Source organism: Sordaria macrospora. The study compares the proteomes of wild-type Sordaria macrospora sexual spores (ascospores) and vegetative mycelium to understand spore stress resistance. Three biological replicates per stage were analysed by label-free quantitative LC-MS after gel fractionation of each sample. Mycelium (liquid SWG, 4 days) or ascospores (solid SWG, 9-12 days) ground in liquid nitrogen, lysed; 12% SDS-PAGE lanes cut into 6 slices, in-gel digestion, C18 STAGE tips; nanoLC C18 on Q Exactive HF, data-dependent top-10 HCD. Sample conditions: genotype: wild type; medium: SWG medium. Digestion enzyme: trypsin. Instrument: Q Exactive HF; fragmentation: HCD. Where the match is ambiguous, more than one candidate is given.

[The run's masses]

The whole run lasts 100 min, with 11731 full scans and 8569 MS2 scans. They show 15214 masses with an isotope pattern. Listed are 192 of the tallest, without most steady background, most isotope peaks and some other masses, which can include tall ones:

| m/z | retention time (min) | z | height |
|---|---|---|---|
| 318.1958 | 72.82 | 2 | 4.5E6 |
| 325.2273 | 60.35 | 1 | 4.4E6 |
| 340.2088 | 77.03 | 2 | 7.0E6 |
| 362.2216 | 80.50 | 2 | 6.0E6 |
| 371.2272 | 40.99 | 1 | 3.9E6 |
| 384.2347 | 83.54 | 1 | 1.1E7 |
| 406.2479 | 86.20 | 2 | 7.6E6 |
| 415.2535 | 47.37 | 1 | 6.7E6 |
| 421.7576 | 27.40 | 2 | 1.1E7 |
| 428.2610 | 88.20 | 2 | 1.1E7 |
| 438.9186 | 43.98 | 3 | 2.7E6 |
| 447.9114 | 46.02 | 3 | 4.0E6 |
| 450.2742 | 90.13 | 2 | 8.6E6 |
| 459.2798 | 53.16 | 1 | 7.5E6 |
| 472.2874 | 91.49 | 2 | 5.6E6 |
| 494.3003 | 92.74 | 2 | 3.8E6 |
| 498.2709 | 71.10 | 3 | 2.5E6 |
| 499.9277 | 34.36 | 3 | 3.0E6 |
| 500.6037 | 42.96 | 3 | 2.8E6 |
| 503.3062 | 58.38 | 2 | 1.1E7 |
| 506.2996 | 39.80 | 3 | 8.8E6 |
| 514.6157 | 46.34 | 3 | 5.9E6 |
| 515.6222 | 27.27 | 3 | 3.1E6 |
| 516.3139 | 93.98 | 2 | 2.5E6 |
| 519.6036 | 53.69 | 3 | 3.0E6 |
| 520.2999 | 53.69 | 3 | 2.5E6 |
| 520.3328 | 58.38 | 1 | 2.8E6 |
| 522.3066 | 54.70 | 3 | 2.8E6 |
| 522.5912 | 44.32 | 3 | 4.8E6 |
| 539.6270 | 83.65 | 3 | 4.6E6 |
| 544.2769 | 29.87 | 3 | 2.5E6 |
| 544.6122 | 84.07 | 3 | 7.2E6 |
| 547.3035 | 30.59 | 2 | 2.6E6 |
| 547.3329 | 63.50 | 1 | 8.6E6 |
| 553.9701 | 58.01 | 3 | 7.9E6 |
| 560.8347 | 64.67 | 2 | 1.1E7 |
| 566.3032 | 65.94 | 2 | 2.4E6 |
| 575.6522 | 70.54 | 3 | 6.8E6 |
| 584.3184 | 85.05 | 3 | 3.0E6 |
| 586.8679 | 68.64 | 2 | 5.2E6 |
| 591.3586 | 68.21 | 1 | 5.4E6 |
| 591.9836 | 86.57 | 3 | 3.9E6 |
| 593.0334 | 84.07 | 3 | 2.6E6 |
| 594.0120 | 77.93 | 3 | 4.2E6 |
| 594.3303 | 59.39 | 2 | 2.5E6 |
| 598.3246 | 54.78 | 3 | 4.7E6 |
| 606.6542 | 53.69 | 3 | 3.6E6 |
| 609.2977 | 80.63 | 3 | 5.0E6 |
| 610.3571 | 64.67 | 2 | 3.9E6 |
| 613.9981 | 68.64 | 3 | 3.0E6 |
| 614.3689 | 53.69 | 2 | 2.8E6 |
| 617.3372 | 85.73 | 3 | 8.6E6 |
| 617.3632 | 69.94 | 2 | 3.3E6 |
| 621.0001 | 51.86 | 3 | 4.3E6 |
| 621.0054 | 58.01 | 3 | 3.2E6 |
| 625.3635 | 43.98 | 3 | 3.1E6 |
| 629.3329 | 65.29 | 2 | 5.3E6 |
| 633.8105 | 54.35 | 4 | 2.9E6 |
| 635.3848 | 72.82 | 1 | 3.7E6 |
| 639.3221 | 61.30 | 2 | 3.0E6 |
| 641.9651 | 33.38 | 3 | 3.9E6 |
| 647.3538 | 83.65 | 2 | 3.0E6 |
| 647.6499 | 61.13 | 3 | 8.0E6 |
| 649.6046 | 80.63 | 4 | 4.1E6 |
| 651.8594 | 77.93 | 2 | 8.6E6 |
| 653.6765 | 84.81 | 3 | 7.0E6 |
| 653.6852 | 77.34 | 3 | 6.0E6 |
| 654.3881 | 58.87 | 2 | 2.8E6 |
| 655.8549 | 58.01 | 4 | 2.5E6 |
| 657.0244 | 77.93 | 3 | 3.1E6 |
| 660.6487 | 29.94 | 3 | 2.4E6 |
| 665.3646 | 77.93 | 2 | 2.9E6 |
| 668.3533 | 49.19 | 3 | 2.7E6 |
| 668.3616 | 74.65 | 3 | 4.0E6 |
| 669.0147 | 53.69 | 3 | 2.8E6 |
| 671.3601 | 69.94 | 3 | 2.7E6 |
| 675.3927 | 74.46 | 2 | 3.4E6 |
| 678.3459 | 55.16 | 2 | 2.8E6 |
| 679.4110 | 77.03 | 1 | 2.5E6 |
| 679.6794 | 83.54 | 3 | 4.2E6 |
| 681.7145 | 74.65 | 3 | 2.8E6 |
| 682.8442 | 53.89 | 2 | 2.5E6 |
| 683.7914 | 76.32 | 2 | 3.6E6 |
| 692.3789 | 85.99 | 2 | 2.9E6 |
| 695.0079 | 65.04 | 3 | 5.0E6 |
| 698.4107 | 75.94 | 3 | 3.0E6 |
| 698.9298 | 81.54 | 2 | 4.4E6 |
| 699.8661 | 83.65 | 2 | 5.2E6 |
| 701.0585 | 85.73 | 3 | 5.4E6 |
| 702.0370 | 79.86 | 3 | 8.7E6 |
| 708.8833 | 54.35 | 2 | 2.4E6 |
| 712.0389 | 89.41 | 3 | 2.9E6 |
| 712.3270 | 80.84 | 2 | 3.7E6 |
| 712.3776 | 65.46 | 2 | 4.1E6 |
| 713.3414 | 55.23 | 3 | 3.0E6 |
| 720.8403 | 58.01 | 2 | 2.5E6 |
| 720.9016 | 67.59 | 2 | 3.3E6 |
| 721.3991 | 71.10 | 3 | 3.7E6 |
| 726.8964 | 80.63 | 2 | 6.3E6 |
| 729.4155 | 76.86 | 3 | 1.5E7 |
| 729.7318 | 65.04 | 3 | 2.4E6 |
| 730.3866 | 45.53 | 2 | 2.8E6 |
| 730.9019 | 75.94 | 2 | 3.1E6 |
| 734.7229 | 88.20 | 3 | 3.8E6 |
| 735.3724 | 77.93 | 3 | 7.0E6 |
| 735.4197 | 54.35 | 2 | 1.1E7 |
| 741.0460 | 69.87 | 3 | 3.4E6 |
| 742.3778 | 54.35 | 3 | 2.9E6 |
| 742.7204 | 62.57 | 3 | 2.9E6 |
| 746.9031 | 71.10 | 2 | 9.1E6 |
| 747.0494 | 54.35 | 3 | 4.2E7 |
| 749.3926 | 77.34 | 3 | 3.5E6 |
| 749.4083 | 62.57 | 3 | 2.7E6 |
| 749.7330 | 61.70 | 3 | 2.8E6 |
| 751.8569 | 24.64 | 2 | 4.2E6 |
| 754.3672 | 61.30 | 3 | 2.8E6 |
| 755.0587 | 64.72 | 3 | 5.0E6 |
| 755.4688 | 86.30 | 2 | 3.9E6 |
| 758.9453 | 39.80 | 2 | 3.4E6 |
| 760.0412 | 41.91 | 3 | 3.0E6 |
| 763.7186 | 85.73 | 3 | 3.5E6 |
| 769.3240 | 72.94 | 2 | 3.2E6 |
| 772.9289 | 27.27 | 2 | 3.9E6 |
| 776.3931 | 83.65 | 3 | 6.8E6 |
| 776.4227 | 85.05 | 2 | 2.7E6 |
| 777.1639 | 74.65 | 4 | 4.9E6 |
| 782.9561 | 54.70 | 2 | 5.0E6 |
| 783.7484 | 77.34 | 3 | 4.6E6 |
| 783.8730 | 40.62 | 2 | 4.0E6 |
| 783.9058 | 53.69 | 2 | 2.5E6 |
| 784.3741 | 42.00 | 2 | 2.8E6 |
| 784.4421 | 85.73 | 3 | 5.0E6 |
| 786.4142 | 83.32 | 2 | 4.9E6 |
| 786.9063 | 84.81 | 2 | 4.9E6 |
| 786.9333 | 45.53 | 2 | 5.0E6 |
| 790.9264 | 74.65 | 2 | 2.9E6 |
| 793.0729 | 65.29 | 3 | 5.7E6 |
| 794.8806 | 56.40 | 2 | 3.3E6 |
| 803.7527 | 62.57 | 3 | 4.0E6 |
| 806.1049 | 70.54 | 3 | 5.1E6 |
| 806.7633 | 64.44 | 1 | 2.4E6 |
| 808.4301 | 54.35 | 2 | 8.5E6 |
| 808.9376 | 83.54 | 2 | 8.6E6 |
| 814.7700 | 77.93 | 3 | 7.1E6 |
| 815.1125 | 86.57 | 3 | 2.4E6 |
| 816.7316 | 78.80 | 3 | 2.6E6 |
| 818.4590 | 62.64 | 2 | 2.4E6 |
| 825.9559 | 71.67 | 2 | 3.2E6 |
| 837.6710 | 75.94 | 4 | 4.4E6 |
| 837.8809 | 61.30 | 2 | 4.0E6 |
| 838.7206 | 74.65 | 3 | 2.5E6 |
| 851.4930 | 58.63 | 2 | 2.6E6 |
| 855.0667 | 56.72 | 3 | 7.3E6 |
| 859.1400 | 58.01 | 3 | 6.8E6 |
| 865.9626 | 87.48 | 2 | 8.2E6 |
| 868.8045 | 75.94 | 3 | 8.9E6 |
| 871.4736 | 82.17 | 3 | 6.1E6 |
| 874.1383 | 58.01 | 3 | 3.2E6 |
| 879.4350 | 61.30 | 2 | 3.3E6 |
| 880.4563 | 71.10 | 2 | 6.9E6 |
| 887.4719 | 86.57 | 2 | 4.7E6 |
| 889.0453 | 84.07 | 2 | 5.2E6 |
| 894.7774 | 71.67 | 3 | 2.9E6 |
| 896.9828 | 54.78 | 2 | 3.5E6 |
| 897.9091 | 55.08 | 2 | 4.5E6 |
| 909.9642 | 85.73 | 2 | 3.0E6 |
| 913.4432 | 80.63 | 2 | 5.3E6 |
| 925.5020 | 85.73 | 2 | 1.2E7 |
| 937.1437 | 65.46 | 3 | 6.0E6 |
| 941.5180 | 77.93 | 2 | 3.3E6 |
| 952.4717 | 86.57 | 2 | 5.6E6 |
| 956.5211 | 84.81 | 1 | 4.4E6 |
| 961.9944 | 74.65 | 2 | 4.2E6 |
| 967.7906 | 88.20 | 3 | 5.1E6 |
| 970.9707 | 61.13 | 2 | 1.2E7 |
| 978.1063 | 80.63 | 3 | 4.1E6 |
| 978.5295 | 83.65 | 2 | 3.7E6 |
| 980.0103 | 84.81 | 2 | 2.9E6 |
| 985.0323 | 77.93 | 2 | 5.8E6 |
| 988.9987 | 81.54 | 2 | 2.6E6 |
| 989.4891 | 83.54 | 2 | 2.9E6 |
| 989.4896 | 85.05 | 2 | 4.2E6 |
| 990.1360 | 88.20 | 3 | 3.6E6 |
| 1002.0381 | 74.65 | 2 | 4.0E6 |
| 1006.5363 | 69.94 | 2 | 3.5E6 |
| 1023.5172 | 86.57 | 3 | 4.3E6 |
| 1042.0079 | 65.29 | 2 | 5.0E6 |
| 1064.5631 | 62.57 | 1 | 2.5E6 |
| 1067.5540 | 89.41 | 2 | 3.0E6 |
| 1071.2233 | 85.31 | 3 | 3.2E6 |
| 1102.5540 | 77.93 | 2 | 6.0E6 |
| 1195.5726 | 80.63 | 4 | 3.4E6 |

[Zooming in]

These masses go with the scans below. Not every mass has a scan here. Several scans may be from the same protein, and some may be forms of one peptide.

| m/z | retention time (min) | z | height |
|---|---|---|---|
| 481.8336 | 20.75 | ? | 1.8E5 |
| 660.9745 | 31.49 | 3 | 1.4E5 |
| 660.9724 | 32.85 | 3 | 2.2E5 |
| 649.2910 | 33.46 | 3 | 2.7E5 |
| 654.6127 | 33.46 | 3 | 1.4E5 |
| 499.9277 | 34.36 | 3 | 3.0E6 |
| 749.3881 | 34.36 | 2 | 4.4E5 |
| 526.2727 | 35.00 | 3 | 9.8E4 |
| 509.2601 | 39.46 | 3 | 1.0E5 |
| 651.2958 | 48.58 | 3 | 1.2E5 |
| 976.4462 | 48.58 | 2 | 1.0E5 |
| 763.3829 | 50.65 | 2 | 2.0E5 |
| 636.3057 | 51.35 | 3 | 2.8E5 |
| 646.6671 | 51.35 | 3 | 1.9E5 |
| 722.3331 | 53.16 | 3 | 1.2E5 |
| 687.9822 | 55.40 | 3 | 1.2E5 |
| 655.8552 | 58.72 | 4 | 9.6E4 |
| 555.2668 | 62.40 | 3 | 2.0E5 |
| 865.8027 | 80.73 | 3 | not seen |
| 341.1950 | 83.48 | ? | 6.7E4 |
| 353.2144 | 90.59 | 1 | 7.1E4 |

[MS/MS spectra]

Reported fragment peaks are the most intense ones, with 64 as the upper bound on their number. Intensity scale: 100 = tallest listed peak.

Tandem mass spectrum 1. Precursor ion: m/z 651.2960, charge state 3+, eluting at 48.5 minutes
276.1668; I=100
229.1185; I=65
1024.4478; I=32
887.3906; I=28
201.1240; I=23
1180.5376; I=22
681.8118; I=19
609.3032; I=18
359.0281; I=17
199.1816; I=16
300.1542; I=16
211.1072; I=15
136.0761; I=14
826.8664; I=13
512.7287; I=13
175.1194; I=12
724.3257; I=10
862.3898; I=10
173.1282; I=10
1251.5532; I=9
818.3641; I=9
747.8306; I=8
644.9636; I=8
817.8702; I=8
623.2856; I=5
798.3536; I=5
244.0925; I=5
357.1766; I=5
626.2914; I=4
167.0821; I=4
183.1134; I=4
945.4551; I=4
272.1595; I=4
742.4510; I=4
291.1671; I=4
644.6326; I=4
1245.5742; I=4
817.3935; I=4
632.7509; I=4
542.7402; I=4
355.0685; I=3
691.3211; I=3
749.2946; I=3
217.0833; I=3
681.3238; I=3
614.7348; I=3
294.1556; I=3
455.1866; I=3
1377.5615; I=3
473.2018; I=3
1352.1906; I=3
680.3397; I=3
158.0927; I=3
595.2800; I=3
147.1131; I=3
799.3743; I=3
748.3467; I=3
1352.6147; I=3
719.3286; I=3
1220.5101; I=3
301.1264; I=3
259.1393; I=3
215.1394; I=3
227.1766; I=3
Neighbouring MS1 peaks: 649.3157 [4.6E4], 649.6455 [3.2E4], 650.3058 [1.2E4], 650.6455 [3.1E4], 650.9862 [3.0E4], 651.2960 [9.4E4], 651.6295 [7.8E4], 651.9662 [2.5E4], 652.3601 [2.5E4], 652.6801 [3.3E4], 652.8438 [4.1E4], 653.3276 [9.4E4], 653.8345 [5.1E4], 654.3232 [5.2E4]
Best match: [Formyl]-TVAGTDQAGVHYDFADTR
Reliability: 0.85
Source protein: nitric oxide dioxygenase (SMACR_05696, A0A8S8ZP45)
Labelled peaks: immonium Y = 136.0761, y1-NH3 = 158.0927, y1 = 175.1194, a2 = 201.1240, b2-H2O = 211.1072, TD internal = 217.0833, b2 = 229.1185, DQ internal = 244.0925, y2-NH3 = 259.1393, a3 = 272.1595, y2 = 276.1668, GVH internal = 294.1556, b3 = 300.1542, b4 = 357.1766, y8 2+ = 512.7287, y5 = 609.3032, y11 2+ = 626.2914, y12-H2O 2+ = 681.3238, y12-NH3 2+ = 681.8118, y6 = 724.3257, y13 2+ = 747.8306, y14 2+ = 798.3536, y15-H2O 2+ = 817.8702, y15-NH3 2+ = 818.3641, y15 2+ = 826.8664, y16 2+ = 862.3898, y7 = 887.3906, y8 = 1024.4478, y10 = 1180.5376

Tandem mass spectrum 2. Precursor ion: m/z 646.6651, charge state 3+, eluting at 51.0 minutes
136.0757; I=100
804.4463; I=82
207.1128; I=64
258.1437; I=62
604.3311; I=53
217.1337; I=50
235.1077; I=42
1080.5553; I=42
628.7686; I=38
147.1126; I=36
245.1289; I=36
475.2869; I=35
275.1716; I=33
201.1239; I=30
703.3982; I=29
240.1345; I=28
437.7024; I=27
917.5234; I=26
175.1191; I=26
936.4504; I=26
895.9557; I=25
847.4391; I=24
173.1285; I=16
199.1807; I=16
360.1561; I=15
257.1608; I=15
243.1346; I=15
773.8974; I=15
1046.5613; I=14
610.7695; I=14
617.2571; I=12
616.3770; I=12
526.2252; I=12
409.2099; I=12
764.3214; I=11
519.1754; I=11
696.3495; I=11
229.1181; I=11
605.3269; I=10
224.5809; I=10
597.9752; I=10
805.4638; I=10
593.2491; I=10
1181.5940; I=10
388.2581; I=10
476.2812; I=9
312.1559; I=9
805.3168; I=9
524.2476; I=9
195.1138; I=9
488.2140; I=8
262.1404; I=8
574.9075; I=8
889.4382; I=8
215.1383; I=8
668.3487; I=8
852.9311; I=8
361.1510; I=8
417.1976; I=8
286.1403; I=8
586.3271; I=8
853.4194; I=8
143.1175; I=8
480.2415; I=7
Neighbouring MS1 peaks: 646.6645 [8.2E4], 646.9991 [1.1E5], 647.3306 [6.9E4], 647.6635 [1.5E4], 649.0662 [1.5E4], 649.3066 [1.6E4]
Best match: FPFDQEKEITVESIQK
Reliability: 0.99
Source protein: Protein disulfide-isomerase (SMACR_00384, A0A8S8ZR77)
Labelled peaks: y1 = 147.1126, TV-CO internal = 173.1285, TV internal = 201.1239, IT internal = 215.1383, a2 = 217.1337, VE internal = 229.1181, EI internal = 243.1346, b2 = 245.1289, y2-H2O = 257.1608, y2-NH3 = 258.1437, y2 = 275.1716, PFD internal = 360.1561, y3 = 388.2581, TVES internal = 417.1976, b7-H2O 2+ = 437.7024, y4 = 475.2869, PFDQ internal = 488.2140, y5-H2O = 586.3271, y5 = 604.3311, PFDQE internal = 617.2571, y6 = 703.3982, b6 = 764.3214, y13 2+ = 773.8974, y7 = 804.4463, y14 2+ = 847.4391, y15 2+ = 895.9557, y8 = 917.5234, y9 = 1046.5613

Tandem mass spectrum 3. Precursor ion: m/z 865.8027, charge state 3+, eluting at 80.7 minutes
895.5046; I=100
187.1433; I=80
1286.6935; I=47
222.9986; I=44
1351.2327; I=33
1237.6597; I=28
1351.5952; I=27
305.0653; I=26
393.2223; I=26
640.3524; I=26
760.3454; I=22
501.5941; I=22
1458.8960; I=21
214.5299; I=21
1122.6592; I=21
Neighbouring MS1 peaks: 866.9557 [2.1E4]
Best match: ALAHAVLAYATYIDNLAALSHAVAR
Reliability: 0.60
Source protein: nitric oxide dioxygenase (SMACR_05696, A0A8S8ZP45), if the peptide is right
Labelled peaks: b4 = 393.2223, y6 = 640.3524, y9 = 895.5046, y12 = 1237.6597

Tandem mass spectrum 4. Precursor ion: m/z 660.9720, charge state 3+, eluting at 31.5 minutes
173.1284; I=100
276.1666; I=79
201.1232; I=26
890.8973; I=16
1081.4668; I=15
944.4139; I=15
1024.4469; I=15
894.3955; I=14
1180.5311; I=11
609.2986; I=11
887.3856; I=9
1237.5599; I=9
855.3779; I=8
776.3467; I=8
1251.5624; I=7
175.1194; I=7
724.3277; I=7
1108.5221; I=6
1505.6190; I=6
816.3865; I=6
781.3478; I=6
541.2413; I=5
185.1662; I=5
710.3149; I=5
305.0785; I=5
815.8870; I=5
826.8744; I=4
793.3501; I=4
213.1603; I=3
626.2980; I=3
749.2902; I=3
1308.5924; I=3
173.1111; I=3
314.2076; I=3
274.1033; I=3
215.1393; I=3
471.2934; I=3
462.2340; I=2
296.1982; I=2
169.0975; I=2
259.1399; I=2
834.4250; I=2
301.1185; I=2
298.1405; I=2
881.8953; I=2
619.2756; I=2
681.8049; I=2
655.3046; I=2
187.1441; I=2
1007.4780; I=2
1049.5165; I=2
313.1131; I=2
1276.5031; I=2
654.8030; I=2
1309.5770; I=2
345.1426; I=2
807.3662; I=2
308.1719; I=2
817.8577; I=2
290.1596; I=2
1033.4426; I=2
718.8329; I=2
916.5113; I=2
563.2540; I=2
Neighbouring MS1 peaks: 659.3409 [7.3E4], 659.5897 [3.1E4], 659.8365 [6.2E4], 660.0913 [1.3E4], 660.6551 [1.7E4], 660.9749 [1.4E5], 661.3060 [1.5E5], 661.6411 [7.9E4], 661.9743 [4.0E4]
Best match: TVAGTDQAGVHYD[Carbamidomethyl]FADTR
Reliability: 0.40
Competing matches: TVAGTDQAGVH[Carbamidomethyl]YDFADTR, probability 0.35
Positional isomers that this scan does not fully resolve.
Source protein: nitric oxide dioxygenase (SMACR_05696, A0A8S8ZP45), if the peptide is right
Labelled peaks (first sequence): a2 = 173.1284, y1 = 175.1194, b2 = 201.1232, y2-NH3 = 259.1399, GTD internal = 274.1033, y2 = 276.1666, TDQ internal = 345.1426, y4 = 462.2340, y8 2+ = 541.2413, y5 = 609.2986, y10 2+ = 619.2756, y11 2+ = 654.8030, p-NH3 3+ = 655.3046, y12-NH3 2+ = 710.3149, y12 2+ = 718.8329, y13 2+ = 776.3467, y6 = 781.3478, y14-H2O 2+ = 817.8577, y14 2+ = 826.8744, y15 2+ = 855.3779, y16-H2O 2+ = 881.8953, y16 2+ = 890.8973, y7 = 944.4139, y8 = 1081.4668, y9 = 1180.5311, y10 = 1237.5599, y11 = 1308.5924

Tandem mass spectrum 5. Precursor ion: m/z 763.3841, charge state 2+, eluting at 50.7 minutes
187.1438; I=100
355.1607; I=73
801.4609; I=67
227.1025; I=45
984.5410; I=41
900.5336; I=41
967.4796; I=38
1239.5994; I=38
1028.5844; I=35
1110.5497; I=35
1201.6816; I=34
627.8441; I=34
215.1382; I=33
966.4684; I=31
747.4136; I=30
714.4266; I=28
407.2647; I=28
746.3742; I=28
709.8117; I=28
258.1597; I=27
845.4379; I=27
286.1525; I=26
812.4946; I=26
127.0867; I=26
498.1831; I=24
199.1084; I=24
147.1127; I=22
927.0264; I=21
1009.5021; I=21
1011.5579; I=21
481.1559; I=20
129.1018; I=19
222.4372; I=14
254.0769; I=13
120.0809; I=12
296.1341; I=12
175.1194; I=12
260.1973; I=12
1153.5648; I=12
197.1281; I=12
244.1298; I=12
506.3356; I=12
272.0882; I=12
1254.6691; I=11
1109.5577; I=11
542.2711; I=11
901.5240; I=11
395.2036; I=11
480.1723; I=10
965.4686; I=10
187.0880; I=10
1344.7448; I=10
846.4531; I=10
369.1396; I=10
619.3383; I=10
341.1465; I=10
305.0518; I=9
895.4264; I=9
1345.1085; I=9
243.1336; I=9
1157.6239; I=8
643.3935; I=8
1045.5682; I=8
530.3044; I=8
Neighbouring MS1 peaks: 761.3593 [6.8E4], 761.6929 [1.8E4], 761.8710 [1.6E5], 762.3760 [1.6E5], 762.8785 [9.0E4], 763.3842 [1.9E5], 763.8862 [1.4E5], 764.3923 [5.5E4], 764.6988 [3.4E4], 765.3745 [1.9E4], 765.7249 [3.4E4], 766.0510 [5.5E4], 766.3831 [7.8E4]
Best match: [Formyl]-ENPEQVSAHVFLK
Reliability: 0.80
Source protein: nitric oxide dioxygenase (SMACR_05696, A0A8S8ZP45), if the peptide is right
Labelled peaks: immonium F = 120.0809, y1-H2O = 129.1018, y1 = 147.1127, b2-H2O = 254.0769, y2 = 260.1973, b2 = 272.0882, SAH internal = 296.1341, a3 = 341.1465, PEQ internal = 355.1607, b3 = 369.1396, VSAH internal = 395.2036, y3 = 407.2647, b4-H2O = 480.1723, b4-NH3 = 481.1559, b4 = 498.1831, y4 = 506.3356, y11-NH3 2+ = 619.3383, y11 2+ = 627.8441, y5 = 643.3935, y6 = 714.4266, y7 = 801.4609, y8 = 900.5336, y9-NH3 = 1011.5579, y9 = 1028.5844, y10 = 1157.6239, y11 = 1254.6691

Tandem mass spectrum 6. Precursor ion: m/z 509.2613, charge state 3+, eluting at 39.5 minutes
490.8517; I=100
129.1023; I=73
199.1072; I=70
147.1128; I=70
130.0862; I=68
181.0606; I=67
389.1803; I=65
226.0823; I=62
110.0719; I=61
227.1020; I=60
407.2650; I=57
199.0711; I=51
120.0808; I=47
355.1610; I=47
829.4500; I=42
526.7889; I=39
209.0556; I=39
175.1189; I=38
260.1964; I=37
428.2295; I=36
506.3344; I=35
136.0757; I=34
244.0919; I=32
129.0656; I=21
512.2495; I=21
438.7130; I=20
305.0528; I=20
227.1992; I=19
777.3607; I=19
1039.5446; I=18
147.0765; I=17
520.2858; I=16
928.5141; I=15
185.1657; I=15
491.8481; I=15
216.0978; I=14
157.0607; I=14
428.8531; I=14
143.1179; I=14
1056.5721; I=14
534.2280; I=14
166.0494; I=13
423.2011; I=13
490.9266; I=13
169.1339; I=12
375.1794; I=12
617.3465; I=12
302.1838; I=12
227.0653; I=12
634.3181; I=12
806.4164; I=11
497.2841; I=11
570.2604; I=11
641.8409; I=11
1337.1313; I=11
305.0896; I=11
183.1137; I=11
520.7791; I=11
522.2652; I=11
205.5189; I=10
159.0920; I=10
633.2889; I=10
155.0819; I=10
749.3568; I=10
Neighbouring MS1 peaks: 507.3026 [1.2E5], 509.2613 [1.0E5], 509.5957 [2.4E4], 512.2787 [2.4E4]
Best match: ENPEQVS[Formyl]AHVFLK
Reliability: 0.85
Source protein: nitric oxide dioxygenase (SMACR_05696, A0A8S8ZP45)
Labelled peaks: immonium H = 110.0719, immonium F = 120.0808, y1-H2O = 129.1023, y1-NH3 = 130.0862, y1 = 147.1128, a2 = 216.0978, b2-H2O = 226.0823, b2-NH3 = 227.0653, b2 = 244.0919, y2 = 260.1964, PEQ internal = 355.1610, y3 = 407.2650, y11 3+ = 428.2295, HVFL internal = 497.2841, y4 = 506.3344, y9-NH3 2+ = 520.2858, y11 2+ = 641.8409, y7 = 829.4500, y8 = 928.5141, y9-NH3 = 1039.5446, y9 = 1056.5721

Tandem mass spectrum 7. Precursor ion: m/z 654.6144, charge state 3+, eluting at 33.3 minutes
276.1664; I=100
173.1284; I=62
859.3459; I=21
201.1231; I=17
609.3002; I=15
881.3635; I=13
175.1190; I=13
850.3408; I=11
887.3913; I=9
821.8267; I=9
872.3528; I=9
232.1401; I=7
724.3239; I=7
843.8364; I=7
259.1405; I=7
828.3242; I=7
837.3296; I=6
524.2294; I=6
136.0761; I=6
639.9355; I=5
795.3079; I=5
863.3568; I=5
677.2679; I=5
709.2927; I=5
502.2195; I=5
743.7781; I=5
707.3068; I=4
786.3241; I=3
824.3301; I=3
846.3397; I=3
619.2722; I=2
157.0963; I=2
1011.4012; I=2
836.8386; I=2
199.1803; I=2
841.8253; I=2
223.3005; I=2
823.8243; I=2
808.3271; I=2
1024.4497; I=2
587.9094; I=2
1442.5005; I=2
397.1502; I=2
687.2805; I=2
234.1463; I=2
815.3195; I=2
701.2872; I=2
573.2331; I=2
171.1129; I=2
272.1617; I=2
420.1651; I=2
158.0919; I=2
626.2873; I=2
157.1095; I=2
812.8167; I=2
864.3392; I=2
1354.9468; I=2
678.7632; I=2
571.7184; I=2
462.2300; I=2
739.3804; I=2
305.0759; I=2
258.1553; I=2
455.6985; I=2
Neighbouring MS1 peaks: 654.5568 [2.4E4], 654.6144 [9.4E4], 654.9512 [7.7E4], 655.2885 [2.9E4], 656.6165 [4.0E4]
Against scan 1, the neutral mass is about 9.96 Da heavier. Shared peaks include that scan's y1, y2, y5, y6, y7, y8 and y11 2+.
Best match: TVAGTDQAGVHYDFADTR + a calcium ion in place of two protons (+37.947 Da) (site open)
Reliability: 0.90
Source protein: nitric oxide dioxygenase (SMACR_05696, A0A8S8ZP45)
Labelled peaks: immonium Y = 136.0761, GV internal = 157.0963, y1-H2O = 157.1095, y1-NH3 = 158.0919, VA internal = 171.1129, a2 = 173.1284, y1 = 175.1190, b2 = 201.1231, y2-H2O = 258.1553, y2-NH3 = 259.1405, b3 = 272.1617, y2 = 276.1664, y4 = 462.2300, y16 3+ = 587.9094, y5 = 609.3002, y11 2+ = 626.2873, b13 2+ = 677.2679, y6-NH3 = 707.3068, y6 = 724.3239, b15 2+ = 786.3241, y14-H2O 2+ = 808.3271, y15-H2O 2+ = 836.8386, y15-NH3 2+ = 837.3296, b16 2+ = 843.8364, y16-H2O 2+ = 872.3528, y16 2+ = 881.3635, y7 = 887.3913, y8 = 1024.4497

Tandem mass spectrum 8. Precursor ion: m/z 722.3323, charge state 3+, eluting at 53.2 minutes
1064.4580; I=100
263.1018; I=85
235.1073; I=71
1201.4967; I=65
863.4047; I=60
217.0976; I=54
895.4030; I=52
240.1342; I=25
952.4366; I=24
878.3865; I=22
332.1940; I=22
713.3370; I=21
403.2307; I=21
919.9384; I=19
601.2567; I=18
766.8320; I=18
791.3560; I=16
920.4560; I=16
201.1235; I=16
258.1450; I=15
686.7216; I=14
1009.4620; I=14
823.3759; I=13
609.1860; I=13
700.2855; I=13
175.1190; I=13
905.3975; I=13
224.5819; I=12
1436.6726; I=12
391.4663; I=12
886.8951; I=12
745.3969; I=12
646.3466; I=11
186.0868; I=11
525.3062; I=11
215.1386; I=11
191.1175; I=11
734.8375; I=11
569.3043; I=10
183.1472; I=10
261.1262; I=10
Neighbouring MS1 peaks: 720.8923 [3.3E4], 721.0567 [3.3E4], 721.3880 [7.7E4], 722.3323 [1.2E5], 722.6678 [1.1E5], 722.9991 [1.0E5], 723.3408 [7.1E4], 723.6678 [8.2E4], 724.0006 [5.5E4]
Best match: FDLGSLM[Oxidation]ALHGESGSDEAGQK
Reliability: 0.99
Source protein: Small ribosomal subunit protein eS1 (RPS1, A0A8S8ZXF1)
Labelled peaks: GQ internal = 186.0868, SL internal = 201.1235, a2 = 235.1073, y2-NH3 = 258.1450, LM[Oxidation] internal = 261.1262, b2 = 263.1018, y3 = 332.1940, y4 = 403.2307, y12 2+ = 601.2567, y15-CH4SO 2+ = 734.8375, y15 2+ = 766.8320, y8 = 791.3560, y16 2+ = 823.3759, y18-CH4SO 2+ = 863.4047, y9 = 878.3865, y18-NH3 2+ = 886.8951, y18 2+ = 895.4030, y20 2+ = 1009.4620, y11 = 1064.4580, y12 = 1201.4967

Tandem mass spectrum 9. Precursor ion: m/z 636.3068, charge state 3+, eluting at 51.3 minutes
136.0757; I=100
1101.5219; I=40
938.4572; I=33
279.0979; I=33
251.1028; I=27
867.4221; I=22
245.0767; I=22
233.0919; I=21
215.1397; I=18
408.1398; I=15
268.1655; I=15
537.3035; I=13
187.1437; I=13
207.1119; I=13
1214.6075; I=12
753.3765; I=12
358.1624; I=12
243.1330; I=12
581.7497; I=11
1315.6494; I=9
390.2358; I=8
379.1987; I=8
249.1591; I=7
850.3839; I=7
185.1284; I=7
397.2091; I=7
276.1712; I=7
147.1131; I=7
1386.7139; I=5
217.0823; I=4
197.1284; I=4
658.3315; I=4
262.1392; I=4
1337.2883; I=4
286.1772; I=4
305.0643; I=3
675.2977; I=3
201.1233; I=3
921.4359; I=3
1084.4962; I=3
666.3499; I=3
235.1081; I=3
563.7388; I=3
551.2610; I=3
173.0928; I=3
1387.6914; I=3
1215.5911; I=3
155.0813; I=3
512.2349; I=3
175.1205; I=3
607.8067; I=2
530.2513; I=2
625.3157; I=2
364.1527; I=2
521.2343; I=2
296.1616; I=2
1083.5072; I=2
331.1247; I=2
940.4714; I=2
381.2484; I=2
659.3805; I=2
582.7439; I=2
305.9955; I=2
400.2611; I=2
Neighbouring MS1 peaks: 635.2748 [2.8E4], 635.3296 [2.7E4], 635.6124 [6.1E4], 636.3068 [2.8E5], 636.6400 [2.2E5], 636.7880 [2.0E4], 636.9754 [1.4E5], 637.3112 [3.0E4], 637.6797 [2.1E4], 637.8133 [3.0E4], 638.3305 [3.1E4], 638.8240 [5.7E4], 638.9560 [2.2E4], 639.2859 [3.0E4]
Best match: YDELATLYANSEFKDK
Reliability: 0.99
Source protein: Protein disulfide-isomerase (SMACR_00384, A0A8S8ZR77)
Labelled peaks: immonium Y = 136.0757, y1 = 147.1131, AT-H2O internal = 155.0813, AT internal = 173.0928, LA internal = 185.1284, TL-CO internal = 187.1437, TL-H2O internal = 197.1284, YA-CO internal = 207.1119, TL internal = 215.1397, SE internal = 217.0823, YA internal = 235.1081, EL internal = 243.1330, DE internal = 245.0767, a2 = 251.1028, y2 = 262.1392, LAT-H2O internal = 268.1655, FK internal = 276.1712, b2 = 279.0979, LAT internal = 286.1772, NSE internal = 331.1247, DEL internal = 358.1624, SEF internal = 364.1527, y3 = 390.2358, b3 = 408.1398, y4 = 537.3035, y9 2+ = 551.2610, y10 2+ = 607.8067, y11 2+ = 658.3315, y5 = 666.3499, b6-H2O = 675.2977, y6 = 753.3765, y7 = 867.4221, y8-NH3 = 921.4359, y8 = 938.4572, y9-H2O = 1083.5072, y9-NH3 = 1084.4962, y9 = 1101.5219, y10 = 1214.6075, y11 = 1315.6494

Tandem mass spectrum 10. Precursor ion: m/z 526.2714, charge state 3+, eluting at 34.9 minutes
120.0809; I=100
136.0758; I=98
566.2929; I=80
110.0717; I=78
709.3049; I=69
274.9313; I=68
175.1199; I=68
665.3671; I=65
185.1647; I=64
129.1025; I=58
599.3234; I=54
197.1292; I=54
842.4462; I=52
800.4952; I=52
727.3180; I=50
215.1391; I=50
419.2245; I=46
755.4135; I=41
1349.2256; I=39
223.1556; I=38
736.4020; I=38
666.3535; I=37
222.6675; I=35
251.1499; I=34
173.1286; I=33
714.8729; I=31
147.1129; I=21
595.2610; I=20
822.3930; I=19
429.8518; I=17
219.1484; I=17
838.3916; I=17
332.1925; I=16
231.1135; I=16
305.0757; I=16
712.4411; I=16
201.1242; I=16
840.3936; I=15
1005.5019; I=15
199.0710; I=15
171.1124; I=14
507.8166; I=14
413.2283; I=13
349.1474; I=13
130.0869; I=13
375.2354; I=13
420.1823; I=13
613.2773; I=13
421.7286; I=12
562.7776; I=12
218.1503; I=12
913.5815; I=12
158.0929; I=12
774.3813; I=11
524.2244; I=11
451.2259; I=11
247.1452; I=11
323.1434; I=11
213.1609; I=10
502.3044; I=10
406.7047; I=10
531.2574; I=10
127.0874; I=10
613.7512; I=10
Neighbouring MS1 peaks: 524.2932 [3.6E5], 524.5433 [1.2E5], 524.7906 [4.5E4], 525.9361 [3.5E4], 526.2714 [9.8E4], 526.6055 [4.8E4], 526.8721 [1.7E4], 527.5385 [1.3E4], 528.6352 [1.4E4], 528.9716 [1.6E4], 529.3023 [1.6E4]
Best match: EIESLYSGVSVHTR
Reliability: 0.90
Source protein: Uncharacterized protein (SMACR_04100, A0A8S8ZIG9)
Labelled peaks: immonium H = 110.0717, immonium Y = 136.0758, y1-NH3 = 158.0929, y1 = 175.1199, a2 = 215.1391, y3 = 413.2283, y8 2+ = 421.7286, y5 = 599.3234, y7 = 755.4135, b7 = 822.3930, y8 = 842.4462, y9 = 1005.5019
Likely co-fragmented peptide: EFQHANIAVFSNAK (3+, m/z 525.94): y1 = 147.1129, y2 = 218.1503, y3 = 332.1925, y4 = 419.2245, y5 = 566.2929, b5 = 613.2773, b6 = 727.3180, y7 = 736.4020

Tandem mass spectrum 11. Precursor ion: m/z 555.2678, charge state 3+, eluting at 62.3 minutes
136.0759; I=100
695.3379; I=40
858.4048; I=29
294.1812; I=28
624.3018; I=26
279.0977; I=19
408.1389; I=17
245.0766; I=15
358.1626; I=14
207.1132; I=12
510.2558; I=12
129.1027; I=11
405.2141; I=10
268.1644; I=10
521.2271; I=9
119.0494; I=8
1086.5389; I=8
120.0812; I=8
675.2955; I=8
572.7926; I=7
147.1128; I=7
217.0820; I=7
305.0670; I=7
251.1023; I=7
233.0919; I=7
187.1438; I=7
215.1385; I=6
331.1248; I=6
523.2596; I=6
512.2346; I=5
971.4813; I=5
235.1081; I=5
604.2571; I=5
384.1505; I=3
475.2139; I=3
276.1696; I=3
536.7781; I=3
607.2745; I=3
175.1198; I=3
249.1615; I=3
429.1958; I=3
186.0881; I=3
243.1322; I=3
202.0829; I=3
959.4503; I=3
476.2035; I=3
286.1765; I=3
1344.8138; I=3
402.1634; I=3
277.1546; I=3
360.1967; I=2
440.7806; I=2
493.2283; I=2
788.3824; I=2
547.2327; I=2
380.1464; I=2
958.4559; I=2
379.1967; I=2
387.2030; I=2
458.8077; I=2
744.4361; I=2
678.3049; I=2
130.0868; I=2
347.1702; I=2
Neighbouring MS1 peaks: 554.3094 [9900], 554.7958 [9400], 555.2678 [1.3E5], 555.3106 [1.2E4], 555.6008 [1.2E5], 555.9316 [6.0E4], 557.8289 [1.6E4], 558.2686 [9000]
Compared with scan 9, this peptide measures about 243.12 Da lighter. The peaks in common include scan 9's b2, b3 and y1. Moved by the same mass: that scan's y4 to 294.1812 (y2 here), y6 to 510.2558 (y4 here), y7 to 624.3018 (y5 here), y8 to 695.3379 (y6 here), y9 to 858.4048 (y7 here).
Best match: YDELATLYANSEFK
Reliability: 0.99
Source protein: Protein disulfide-isomerase (SMACR_00384, A0A8S8ZR77)
Labelled peaks: immonium F = 120.0812, y1-H2O = 129.1027, y1-NH3 = 130.0868, immonium Y = 136.0759, y1 = 147.1128, AN internal = 186.0881, TL-CO internal = 187.1438, NS internal = 202.0829, YA-CO internal = 207.1132, TL internal = 215.1385, SE internal = 217.0820, YA internal = 235.1081, EL internal = 243.1322, DE internal = 245.0766, a2 = 251.1023, LAT-H2O internal = 268.1644, y2-H2O = 276.1696, y2-NH3 = 277.1546, b2 = 279.0977, LAT internal = 286.1765, y2 = 294.1812, NSE internal = 331.1248, DEL internal = 358.1626, a3 = 380.1464, ANSE internal = 402.1634, y3-H2O = 405.2141, b3 = 408.1389, DELA internal = 429.1958, y4-NH3 = 493.2283, y4 = 510.2558, b4 = 521.2271, y9 2+ = 536.7781, y5-NH3 = 607.2745, y5 = 624.3018, b6-H2O = 675.2955, y6-NH3 = 678.3049, y6 = 695.3379, b7-H2O = 788.3824, y7 = 858.4048, y8 = 971.4813

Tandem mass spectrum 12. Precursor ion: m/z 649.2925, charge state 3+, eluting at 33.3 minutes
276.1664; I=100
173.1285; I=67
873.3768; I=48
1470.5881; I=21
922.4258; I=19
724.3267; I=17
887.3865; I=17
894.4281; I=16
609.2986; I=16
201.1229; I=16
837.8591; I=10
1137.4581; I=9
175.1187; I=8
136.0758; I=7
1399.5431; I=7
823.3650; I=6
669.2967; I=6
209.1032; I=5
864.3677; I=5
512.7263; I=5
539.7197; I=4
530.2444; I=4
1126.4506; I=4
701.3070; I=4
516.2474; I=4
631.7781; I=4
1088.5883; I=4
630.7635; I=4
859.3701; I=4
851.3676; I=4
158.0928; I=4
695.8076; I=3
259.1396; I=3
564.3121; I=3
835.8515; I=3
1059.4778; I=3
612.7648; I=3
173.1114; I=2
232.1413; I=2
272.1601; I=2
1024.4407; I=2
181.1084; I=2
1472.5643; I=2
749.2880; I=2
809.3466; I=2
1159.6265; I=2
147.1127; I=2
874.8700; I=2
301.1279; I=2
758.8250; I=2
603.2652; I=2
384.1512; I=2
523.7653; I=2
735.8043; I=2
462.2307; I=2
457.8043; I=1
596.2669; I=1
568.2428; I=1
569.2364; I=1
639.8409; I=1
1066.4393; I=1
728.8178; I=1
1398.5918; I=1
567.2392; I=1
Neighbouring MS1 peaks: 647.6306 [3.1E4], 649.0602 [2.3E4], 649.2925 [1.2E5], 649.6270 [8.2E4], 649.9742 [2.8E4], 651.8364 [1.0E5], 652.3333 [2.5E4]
Compared with scan 1, the neutral mass is about 6.01 Da lighter. The peaks in common include that scan's y1, y2, y5, y6, y7, y8 and y8 2+.
Best match: TVAGTDQAGVHYDFADTR plus a sodium ion in place of a proton (+21.982 Da), site not determined
Reliability: 0.90
Source protein: nitric oxide dioxygenase (SMACR_05696, A0A8S8ZP45)
Labelled peaks: immonium Y = 136.0758, y1-NH3 = 158.0928, a2 = 173.1285, y1 = 175.1187, b2 = 201.1229, y2-NH3 = 259.1396, b3 = 272.1601, y2 = 276.1664, HY internal = 301.1279, y4 = 462.2307, y8 2+ = 512.7263, b11 2+ = 530.2444, b6 = 567.2392, b12-NH3 2+ = 603.2652, y5 = 609.2986, y6 = 724.3267, y13 2+ = 758.8250, y14 2+ = 809.3466, b16 2+ = 835.8515, y15 2+ = 837.8591, y16-H2O 2+ = 864.3677, y16 2+ = 873.3768, y7 = 887.3865, a10 = 894.4281, b10 = 922.4258, y8 = 1024.4407, b11 = 1059.4778

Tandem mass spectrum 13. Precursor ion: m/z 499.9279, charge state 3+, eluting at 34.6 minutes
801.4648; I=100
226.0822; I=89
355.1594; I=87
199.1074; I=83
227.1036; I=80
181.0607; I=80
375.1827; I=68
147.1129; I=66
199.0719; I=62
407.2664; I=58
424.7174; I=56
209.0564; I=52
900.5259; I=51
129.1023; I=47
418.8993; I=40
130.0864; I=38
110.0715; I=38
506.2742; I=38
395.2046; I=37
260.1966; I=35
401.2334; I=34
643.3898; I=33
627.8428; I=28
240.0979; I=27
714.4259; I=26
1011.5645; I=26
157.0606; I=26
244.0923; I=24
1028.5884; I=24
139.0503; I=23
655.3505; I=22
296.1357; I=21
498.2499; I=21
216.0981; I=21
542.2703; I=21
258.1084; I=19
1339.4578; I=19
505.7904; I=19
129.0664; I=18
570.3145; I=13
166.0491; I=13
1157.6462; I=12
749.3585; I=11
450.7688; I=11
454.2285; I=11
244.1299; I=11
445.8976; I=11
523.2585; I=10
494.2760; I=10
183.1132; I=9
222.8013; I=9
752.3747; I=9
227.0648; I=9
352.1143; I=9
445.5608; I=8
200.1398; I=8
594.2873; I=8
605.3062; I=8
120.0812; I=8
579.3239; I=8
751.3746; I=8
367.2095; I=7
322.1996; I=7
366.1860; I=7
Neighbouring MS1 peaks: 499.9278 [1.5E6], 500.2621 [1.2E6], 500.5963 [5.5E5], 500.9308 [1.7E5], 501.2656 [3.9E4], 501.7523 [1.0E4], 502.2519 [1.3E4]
Against scan 6, the neutral mass is about 28.00 Da lighter. The peaks in common include scan 6's b2, y1, y2 and y3. Moved by the same mass, divided by the ion's charge: scan 6's y7 to 801.4648, y8 to 900.5259, y9 to 1028.5884, y11 2+ to 627.8428, y11 3+ to 418.8993.
Best match: ENPEQVSAHVFLK
Reliability: 0.99
Source protein: nitric oxide dioxygenase (SMACR_05696, A0A8S8ZP45)
Labelled peaks: immonium H = 110.0715, immonium F = 120.0812, y1-H2O = 129.1023, y1-NH3 = 130.0864, y1 = 147.1129, PE-CO internal = 199.1074, a2 = 216.0981, b2-H2O = 226.0822, b2-NH3 = 227.0648, PE internal = 227.1036, EQ-H2O internal = 240.0979, b2 = 244.0923, EQ internal = 258.1084, y2 = 260.1966, SAH internal = 296.1357, y5 2+ = 322.1996, PEQ internal = 355.1594, VSAH internal = 395.2046, y7 2+ = 401.2334, y3 = 407.2664, y11 3+ = 418.8993, y8 2+ = 450.7688, PEQV internal = 454.2285, y9-H2O 2+ = 505.7904, y10-H2O 2+ = 570.3145, y10 2+ = 579.3239, y11 2+ = 627.8428, y5 = 643.3898, y6 = 714.4259, y7 = 801.4648, y8 = 900.5259, y9-NH3 = 1011.5645, y9 = 1028.5884, y10 = 1157.6462

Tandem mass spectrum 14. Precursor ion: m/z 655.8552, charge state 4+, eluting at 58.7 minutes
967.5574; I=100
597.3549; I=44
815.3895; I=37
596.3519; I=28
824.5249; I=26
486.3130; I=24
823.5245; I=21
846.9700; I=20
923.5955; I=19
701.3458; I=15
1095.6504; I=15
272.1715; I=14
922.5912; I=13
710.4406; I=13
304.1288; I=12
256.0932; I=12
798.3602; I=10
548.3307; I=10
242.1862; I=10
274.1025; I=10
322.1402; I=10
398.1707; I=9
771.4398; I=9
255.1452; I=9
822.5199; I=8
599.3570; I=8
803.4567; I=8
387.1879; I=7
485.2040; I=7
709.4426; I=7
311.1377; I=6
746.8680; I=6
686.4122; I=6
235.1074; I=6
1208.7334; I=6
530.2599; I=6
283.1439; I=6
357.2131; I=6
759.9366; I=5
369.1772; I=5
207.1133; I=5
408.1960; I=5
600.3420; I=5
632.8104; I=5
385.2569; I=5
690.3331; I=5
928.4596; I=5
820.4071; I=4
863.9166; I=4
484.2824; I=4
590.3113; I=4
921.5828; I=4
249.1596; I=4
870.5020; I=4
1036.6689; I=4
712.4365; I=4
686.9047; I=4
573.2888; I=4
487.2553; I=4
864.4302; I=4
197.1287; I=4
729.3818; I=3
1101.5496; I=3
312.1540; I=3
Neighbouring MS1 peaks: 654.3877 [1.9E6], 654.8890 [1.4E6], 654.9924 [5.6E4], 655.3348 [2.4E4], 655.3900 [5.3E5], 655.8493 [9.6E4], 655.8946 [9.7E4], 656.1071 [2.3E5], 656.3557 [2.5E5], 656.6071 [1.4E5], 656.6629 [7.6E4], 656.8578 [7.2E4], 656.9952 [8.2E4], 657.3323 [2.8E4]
Best match: KVEESQNISSFYLKPVDGITLPR
Reliability: 0.99
Source protein: nitric oxide dioxygenase (SMACR_05696, A0A8S8ZP45)
Labelled peaks: PV internal = 197.1287, SF-CO internal = 207.1133, SF internal = 235.1074, LK internal = 242.1862, y2-NH3 = 255.1452, y2 = 272.1715, FY-CO internal = 283.1439, SSF-H2O internal = 304.1288, FY internal = 311.1377, PVD internal = 312.1540, SSF internal = 322.1402, b3 = 357.2131, PVDG internal = 369.1772, y3 = 385.2569, SFY internal = 398.1707, b7 2+ = 408.1960, y9 2+ = 484.2824, SSFY internal = 485.2040, y10 2+ = 548.3307, b5 = 573.2888, y11-NH3 2+ = 596.3519, b6 = 701.3458, y13 2+ = 759.9366, y7 = 771.4398, b7-NH3 = 798.3602, y14 2+ = 803.4567, b7 = 815.3895, y15 2+ = 846.9700, y8 = 870.5020, y9 = 967.5574, y10 = 1095.6504, y11 = 1208.7334
Likely co-fragmented peptide: GSEIVLIPAGVPR (2+, m/z 654.39): b3 = 274.1025, b4 = 387.1879, y8 = 822.5199, y9 = 921.5828

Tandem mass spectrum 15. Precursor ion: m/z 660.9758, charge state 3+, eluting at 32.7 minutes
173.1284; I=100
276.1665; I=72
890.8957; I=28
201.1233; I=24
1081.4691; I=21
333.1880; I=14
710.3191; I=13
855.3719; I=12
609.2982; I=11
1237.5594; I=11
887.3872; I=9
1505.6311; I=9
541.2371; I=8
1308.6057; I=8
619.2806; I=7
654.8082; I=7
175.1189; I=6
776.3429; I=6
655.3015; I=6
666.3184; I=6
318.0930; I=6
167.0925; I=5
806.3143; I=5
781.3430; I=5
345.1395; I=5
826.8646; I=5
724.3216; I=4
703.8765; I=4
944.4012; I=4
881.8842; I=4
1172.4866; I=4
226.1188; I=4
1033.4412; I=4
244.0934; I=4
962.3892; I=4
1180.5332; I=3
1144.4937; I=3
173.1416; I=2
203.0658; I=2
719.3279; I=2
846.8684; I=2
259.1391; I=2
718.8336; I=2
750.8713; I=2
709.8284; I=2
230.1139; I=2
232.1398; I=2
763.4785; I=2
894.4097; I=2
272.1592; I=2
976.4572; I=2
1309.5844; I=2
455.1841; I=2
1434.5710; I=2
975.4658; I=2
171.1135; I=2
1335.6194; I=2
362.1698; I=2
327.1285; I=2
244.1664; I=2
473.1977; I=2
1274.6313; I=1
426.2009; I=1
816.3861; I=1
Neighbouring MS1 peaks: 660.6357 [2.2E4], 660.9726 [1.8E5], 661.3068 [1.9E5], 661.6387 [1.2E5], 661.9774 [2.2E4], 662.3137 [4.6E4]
Against scan 7, the neutral mass is about 19.08 Da heavier. Recurring here: scan 7's b2, b3, y1, y2, y5, y6 and y7. Shifted by that mass, divided by the ion's charge: that scan's y16 2+ to 890.8957.
Best match: TVAGTDQAGVH[Carbamidomethyl]YDFADTR
Reliability: 0.55
Competing matches: TVAGTDQAGVHYD[Carbamidomethyl]FADTR, probability 0.10; TVAGTDQAGVHYDFAD[Carbamidomethyl]TR, probability 0.10
Positional isomers that this scan does not fully resolve.
Source protein: nitric oxide dioxygenase (SMACR_05696, A0A8S8ZP45), if the peptide is right
Labelled peaks (first sequence): VA internal = 171.1135, a2 = 173.1284, y1 = 175.1189, b2 = 201.1233, AGT internal = 230.1139, DQ internal = 244.0934, a3 = 244.1664, y2-NH3 = 259.1391, b3 = 272.1592, y2 = 276.1665, TDQ-H2O internal = 327.1285, TDQ internal = 345.1395, y8 2+ = 541.2371, y5 = 609.2982, y10 2+ = 619.2806, y11 2+ = 654.8082, p-NH3 3+ = 655.3015, y12-H2O 2+ = 709.8284, y12-NH3 2+ = 710.3191, y12 2+ = 718.8336, y6 = 724.3216, y13 2+ = 776.3429, y14 2+ = 826.8646, y15-NH3 2+ = 846.8684, y15 2+ = 855.3719, y16-H2O 2+ = 881.8842, y7 = 887.3872, y16 2+ = 890.8957, y8 = 1081.4691, y9 = 1180.5332, y10 = 1237.5594, y11 = 1308.6057

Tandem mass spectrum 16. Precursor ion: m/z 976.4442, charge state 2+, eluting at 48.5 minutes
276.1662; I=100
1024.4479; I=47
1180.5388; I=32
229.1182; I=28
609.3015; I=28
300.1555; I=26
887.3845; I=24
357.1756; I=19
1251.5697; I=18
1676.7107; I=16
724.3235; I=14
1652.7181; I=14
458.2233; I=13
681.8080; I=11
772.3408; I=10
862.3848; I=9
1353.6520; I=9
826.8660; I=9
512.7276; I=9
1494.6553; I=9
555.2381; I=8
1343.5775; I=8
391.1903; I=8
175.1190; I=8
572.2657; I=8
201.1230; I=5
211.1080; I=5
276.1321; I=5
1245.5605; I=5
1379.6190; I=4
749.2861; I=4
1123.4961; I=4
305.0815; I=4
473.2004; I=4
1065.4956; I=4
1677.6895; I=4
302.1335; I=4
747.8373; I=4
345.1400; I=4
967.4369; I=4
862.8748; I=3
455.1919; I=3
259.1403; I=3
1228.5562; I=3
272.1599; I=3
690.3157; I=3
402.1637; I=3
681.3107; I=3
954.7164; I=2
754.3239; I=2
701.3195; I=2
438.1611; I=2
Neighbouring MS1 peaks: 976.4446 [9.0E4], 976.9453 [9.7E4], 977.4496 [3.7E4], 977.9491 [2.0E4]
Same neutral mass as scan 1, at another charge and at about the same time. Recurring here: scan 1's y5, y6, y7, y8, y10, y13 2+, y15 2+ and y16 2+.
Best match: [Formyl]-TVAGTDQAGVHYDFADTR
Reliability: 0.85
Source protein: nitric oxide dioxygenase (SMACR_05696, A0A8S8ZP45)
Labelled peaks: y1 = 175.1190, a2 = 201.1230, b2-H2O = 211.1080, b2 = 229.1182, y2-NH3 = 259.1403, a3 = 272.1599, y2 = 276.1662, b3 = 300.1555, TDQ internal = 345.1400, b4 = 357.1756, y3 = 391.1903, GTDQ internal = 402.1637, b5 = 458.2233, b6-H2O = 555.2381, y5 = 609.3015, y12-H2O 2+ = 681.3107, y12-NH3 2+ = 681.8080, y12 2+ = 690.3157, b7 = 701.3195, y6 = 724.3235, y13 2+ = 747.8373, b8-H2O = 754.3239, b8 = 772.3408, y15 2+ = 826.8660, y16 2+ = 862.3848, y7 = 887.3845, p-H2O 2+ = 967.4369, y8 = 1024.4479, b11 = 1065.4956, y9 = 1123.4961, y10 = 1180.5388, b12 = 1228.5562, y11 = 1251.5697, b13 = 1343.5775, y12 = 1379.6190, y13 = 1494.6553, y15 = 1652.7181, b16 = 1676.7107

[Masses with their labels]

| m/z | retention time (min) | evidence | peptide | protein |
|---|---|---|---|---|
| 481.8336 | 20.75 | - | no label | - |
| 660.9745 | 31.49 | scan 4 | TVAGTDQAGVHYD[Carbamidomethyl]FADTR (only a guess) | nitric oxide dioxygenase (A0A8S8ZP45), if the peptide is right |
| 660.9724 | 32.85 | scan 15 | TVAGTDQAGVH[Carbamidomethyl]YDFADTR (uncertain) | nitric oxide dioxygenase (A0A8S8ZP45), if the peptide is right |
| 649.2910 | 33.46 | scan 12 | TVAGTDQAGVHYDFADTR with a sodium ion in place of a proton (+21.982 Da) (unlocalised) | nitric oxide dioxygenase (A0A8S8ZP45) |
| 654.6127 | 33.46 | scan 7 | TVAGTDQAGVHYDFADTR + a calcium ion in place of two protons (+37.947 Da) (site open) | nitric oxide dioxygenase (A0A8S8ZP45) |
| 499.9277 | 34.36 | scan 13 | ENPEQVSAHVFLK | nitric oxide dioxygenase (A0A8S8ZP45) |
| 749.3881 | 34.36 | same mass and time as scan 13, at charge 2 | ENPEQVSAHVFLK | nitric oxide dioxygenase (A0A8S8ZP45) |
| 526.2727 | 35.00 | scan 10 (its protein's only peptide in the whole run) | EIESLYSGVSVHTR | Uncharacterized protein (A0A8S8ZIG9) (rests on one peptide) |
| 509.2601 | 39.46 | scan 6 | ENPEQVS[Formyl]AHVFLK | nitric oxide dioxygenase (A0A8S8ZP45) |
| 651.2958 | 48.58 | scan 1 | [Formyl]-TVAGTDQAGVHYDFADTR | nitric oxide dioxygenase (A0A8S8ZP45) |
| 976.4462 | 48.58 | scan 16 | [Formyl]-TVAGTDQAGVHYDFADTR | nitric oxide dioxygenase (A0A8S8ZP45) |
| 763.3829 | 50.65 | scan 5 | [Formyl]-ENPEQVSAHVFLK (uncertain) | nitric oxide dioxygenase (A0A8S8ZP45), if the peptide is right |
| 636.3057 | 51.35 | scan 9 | YDELATLYANSEFKDK | Protein disulfide-isomerase (A0A8S8ZR77) |
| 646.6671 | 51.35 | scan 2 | FPFDQEKEITVESIQK | Protein disulfide-isomerase (A0A8S8ZR77) |
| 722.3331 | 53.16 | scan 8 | FDLGSLM[Oxidation]ALHGESGSDEAGQK | RPS1 |
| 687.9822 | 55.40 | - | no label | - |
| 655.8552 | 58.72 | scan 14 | KVEESQNISSFYLKPVDGITLPR | nitric oxide dioxygenase (A0A8S8ZP45) |
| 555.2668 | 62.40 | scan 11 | YDELATLYANSEFK | Protein disulfide-isomerase (A0A8S8ZR77) |
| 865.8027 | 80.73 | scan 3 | ALAHAVLAYATYIDNLAALSHAVAR (uncertain) | nitric oxide dioxygenase (A0A8S8ZP45), if the peptide is right |
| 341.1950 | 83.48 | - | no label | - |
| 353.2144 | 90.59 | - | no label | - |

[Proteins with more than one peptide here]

- Scans 1, 6, 7, 12, 13, 14 and 16: 3 peptides of nitric oxide dioxygenase (SMACR_05696, A0A8S8ZP45). These scans cover residues 162-184 and 329-359 of its 419 residues. Scans 3, 4, 5 and 15 may belong here too.
- Scans 2, 9 and 11: 3 peptides of Protein disulfide-isomerase (SMACR_00384, A0A8S8ZR77). These scans cover residues 315-330 and 395-410 of its 505 residues.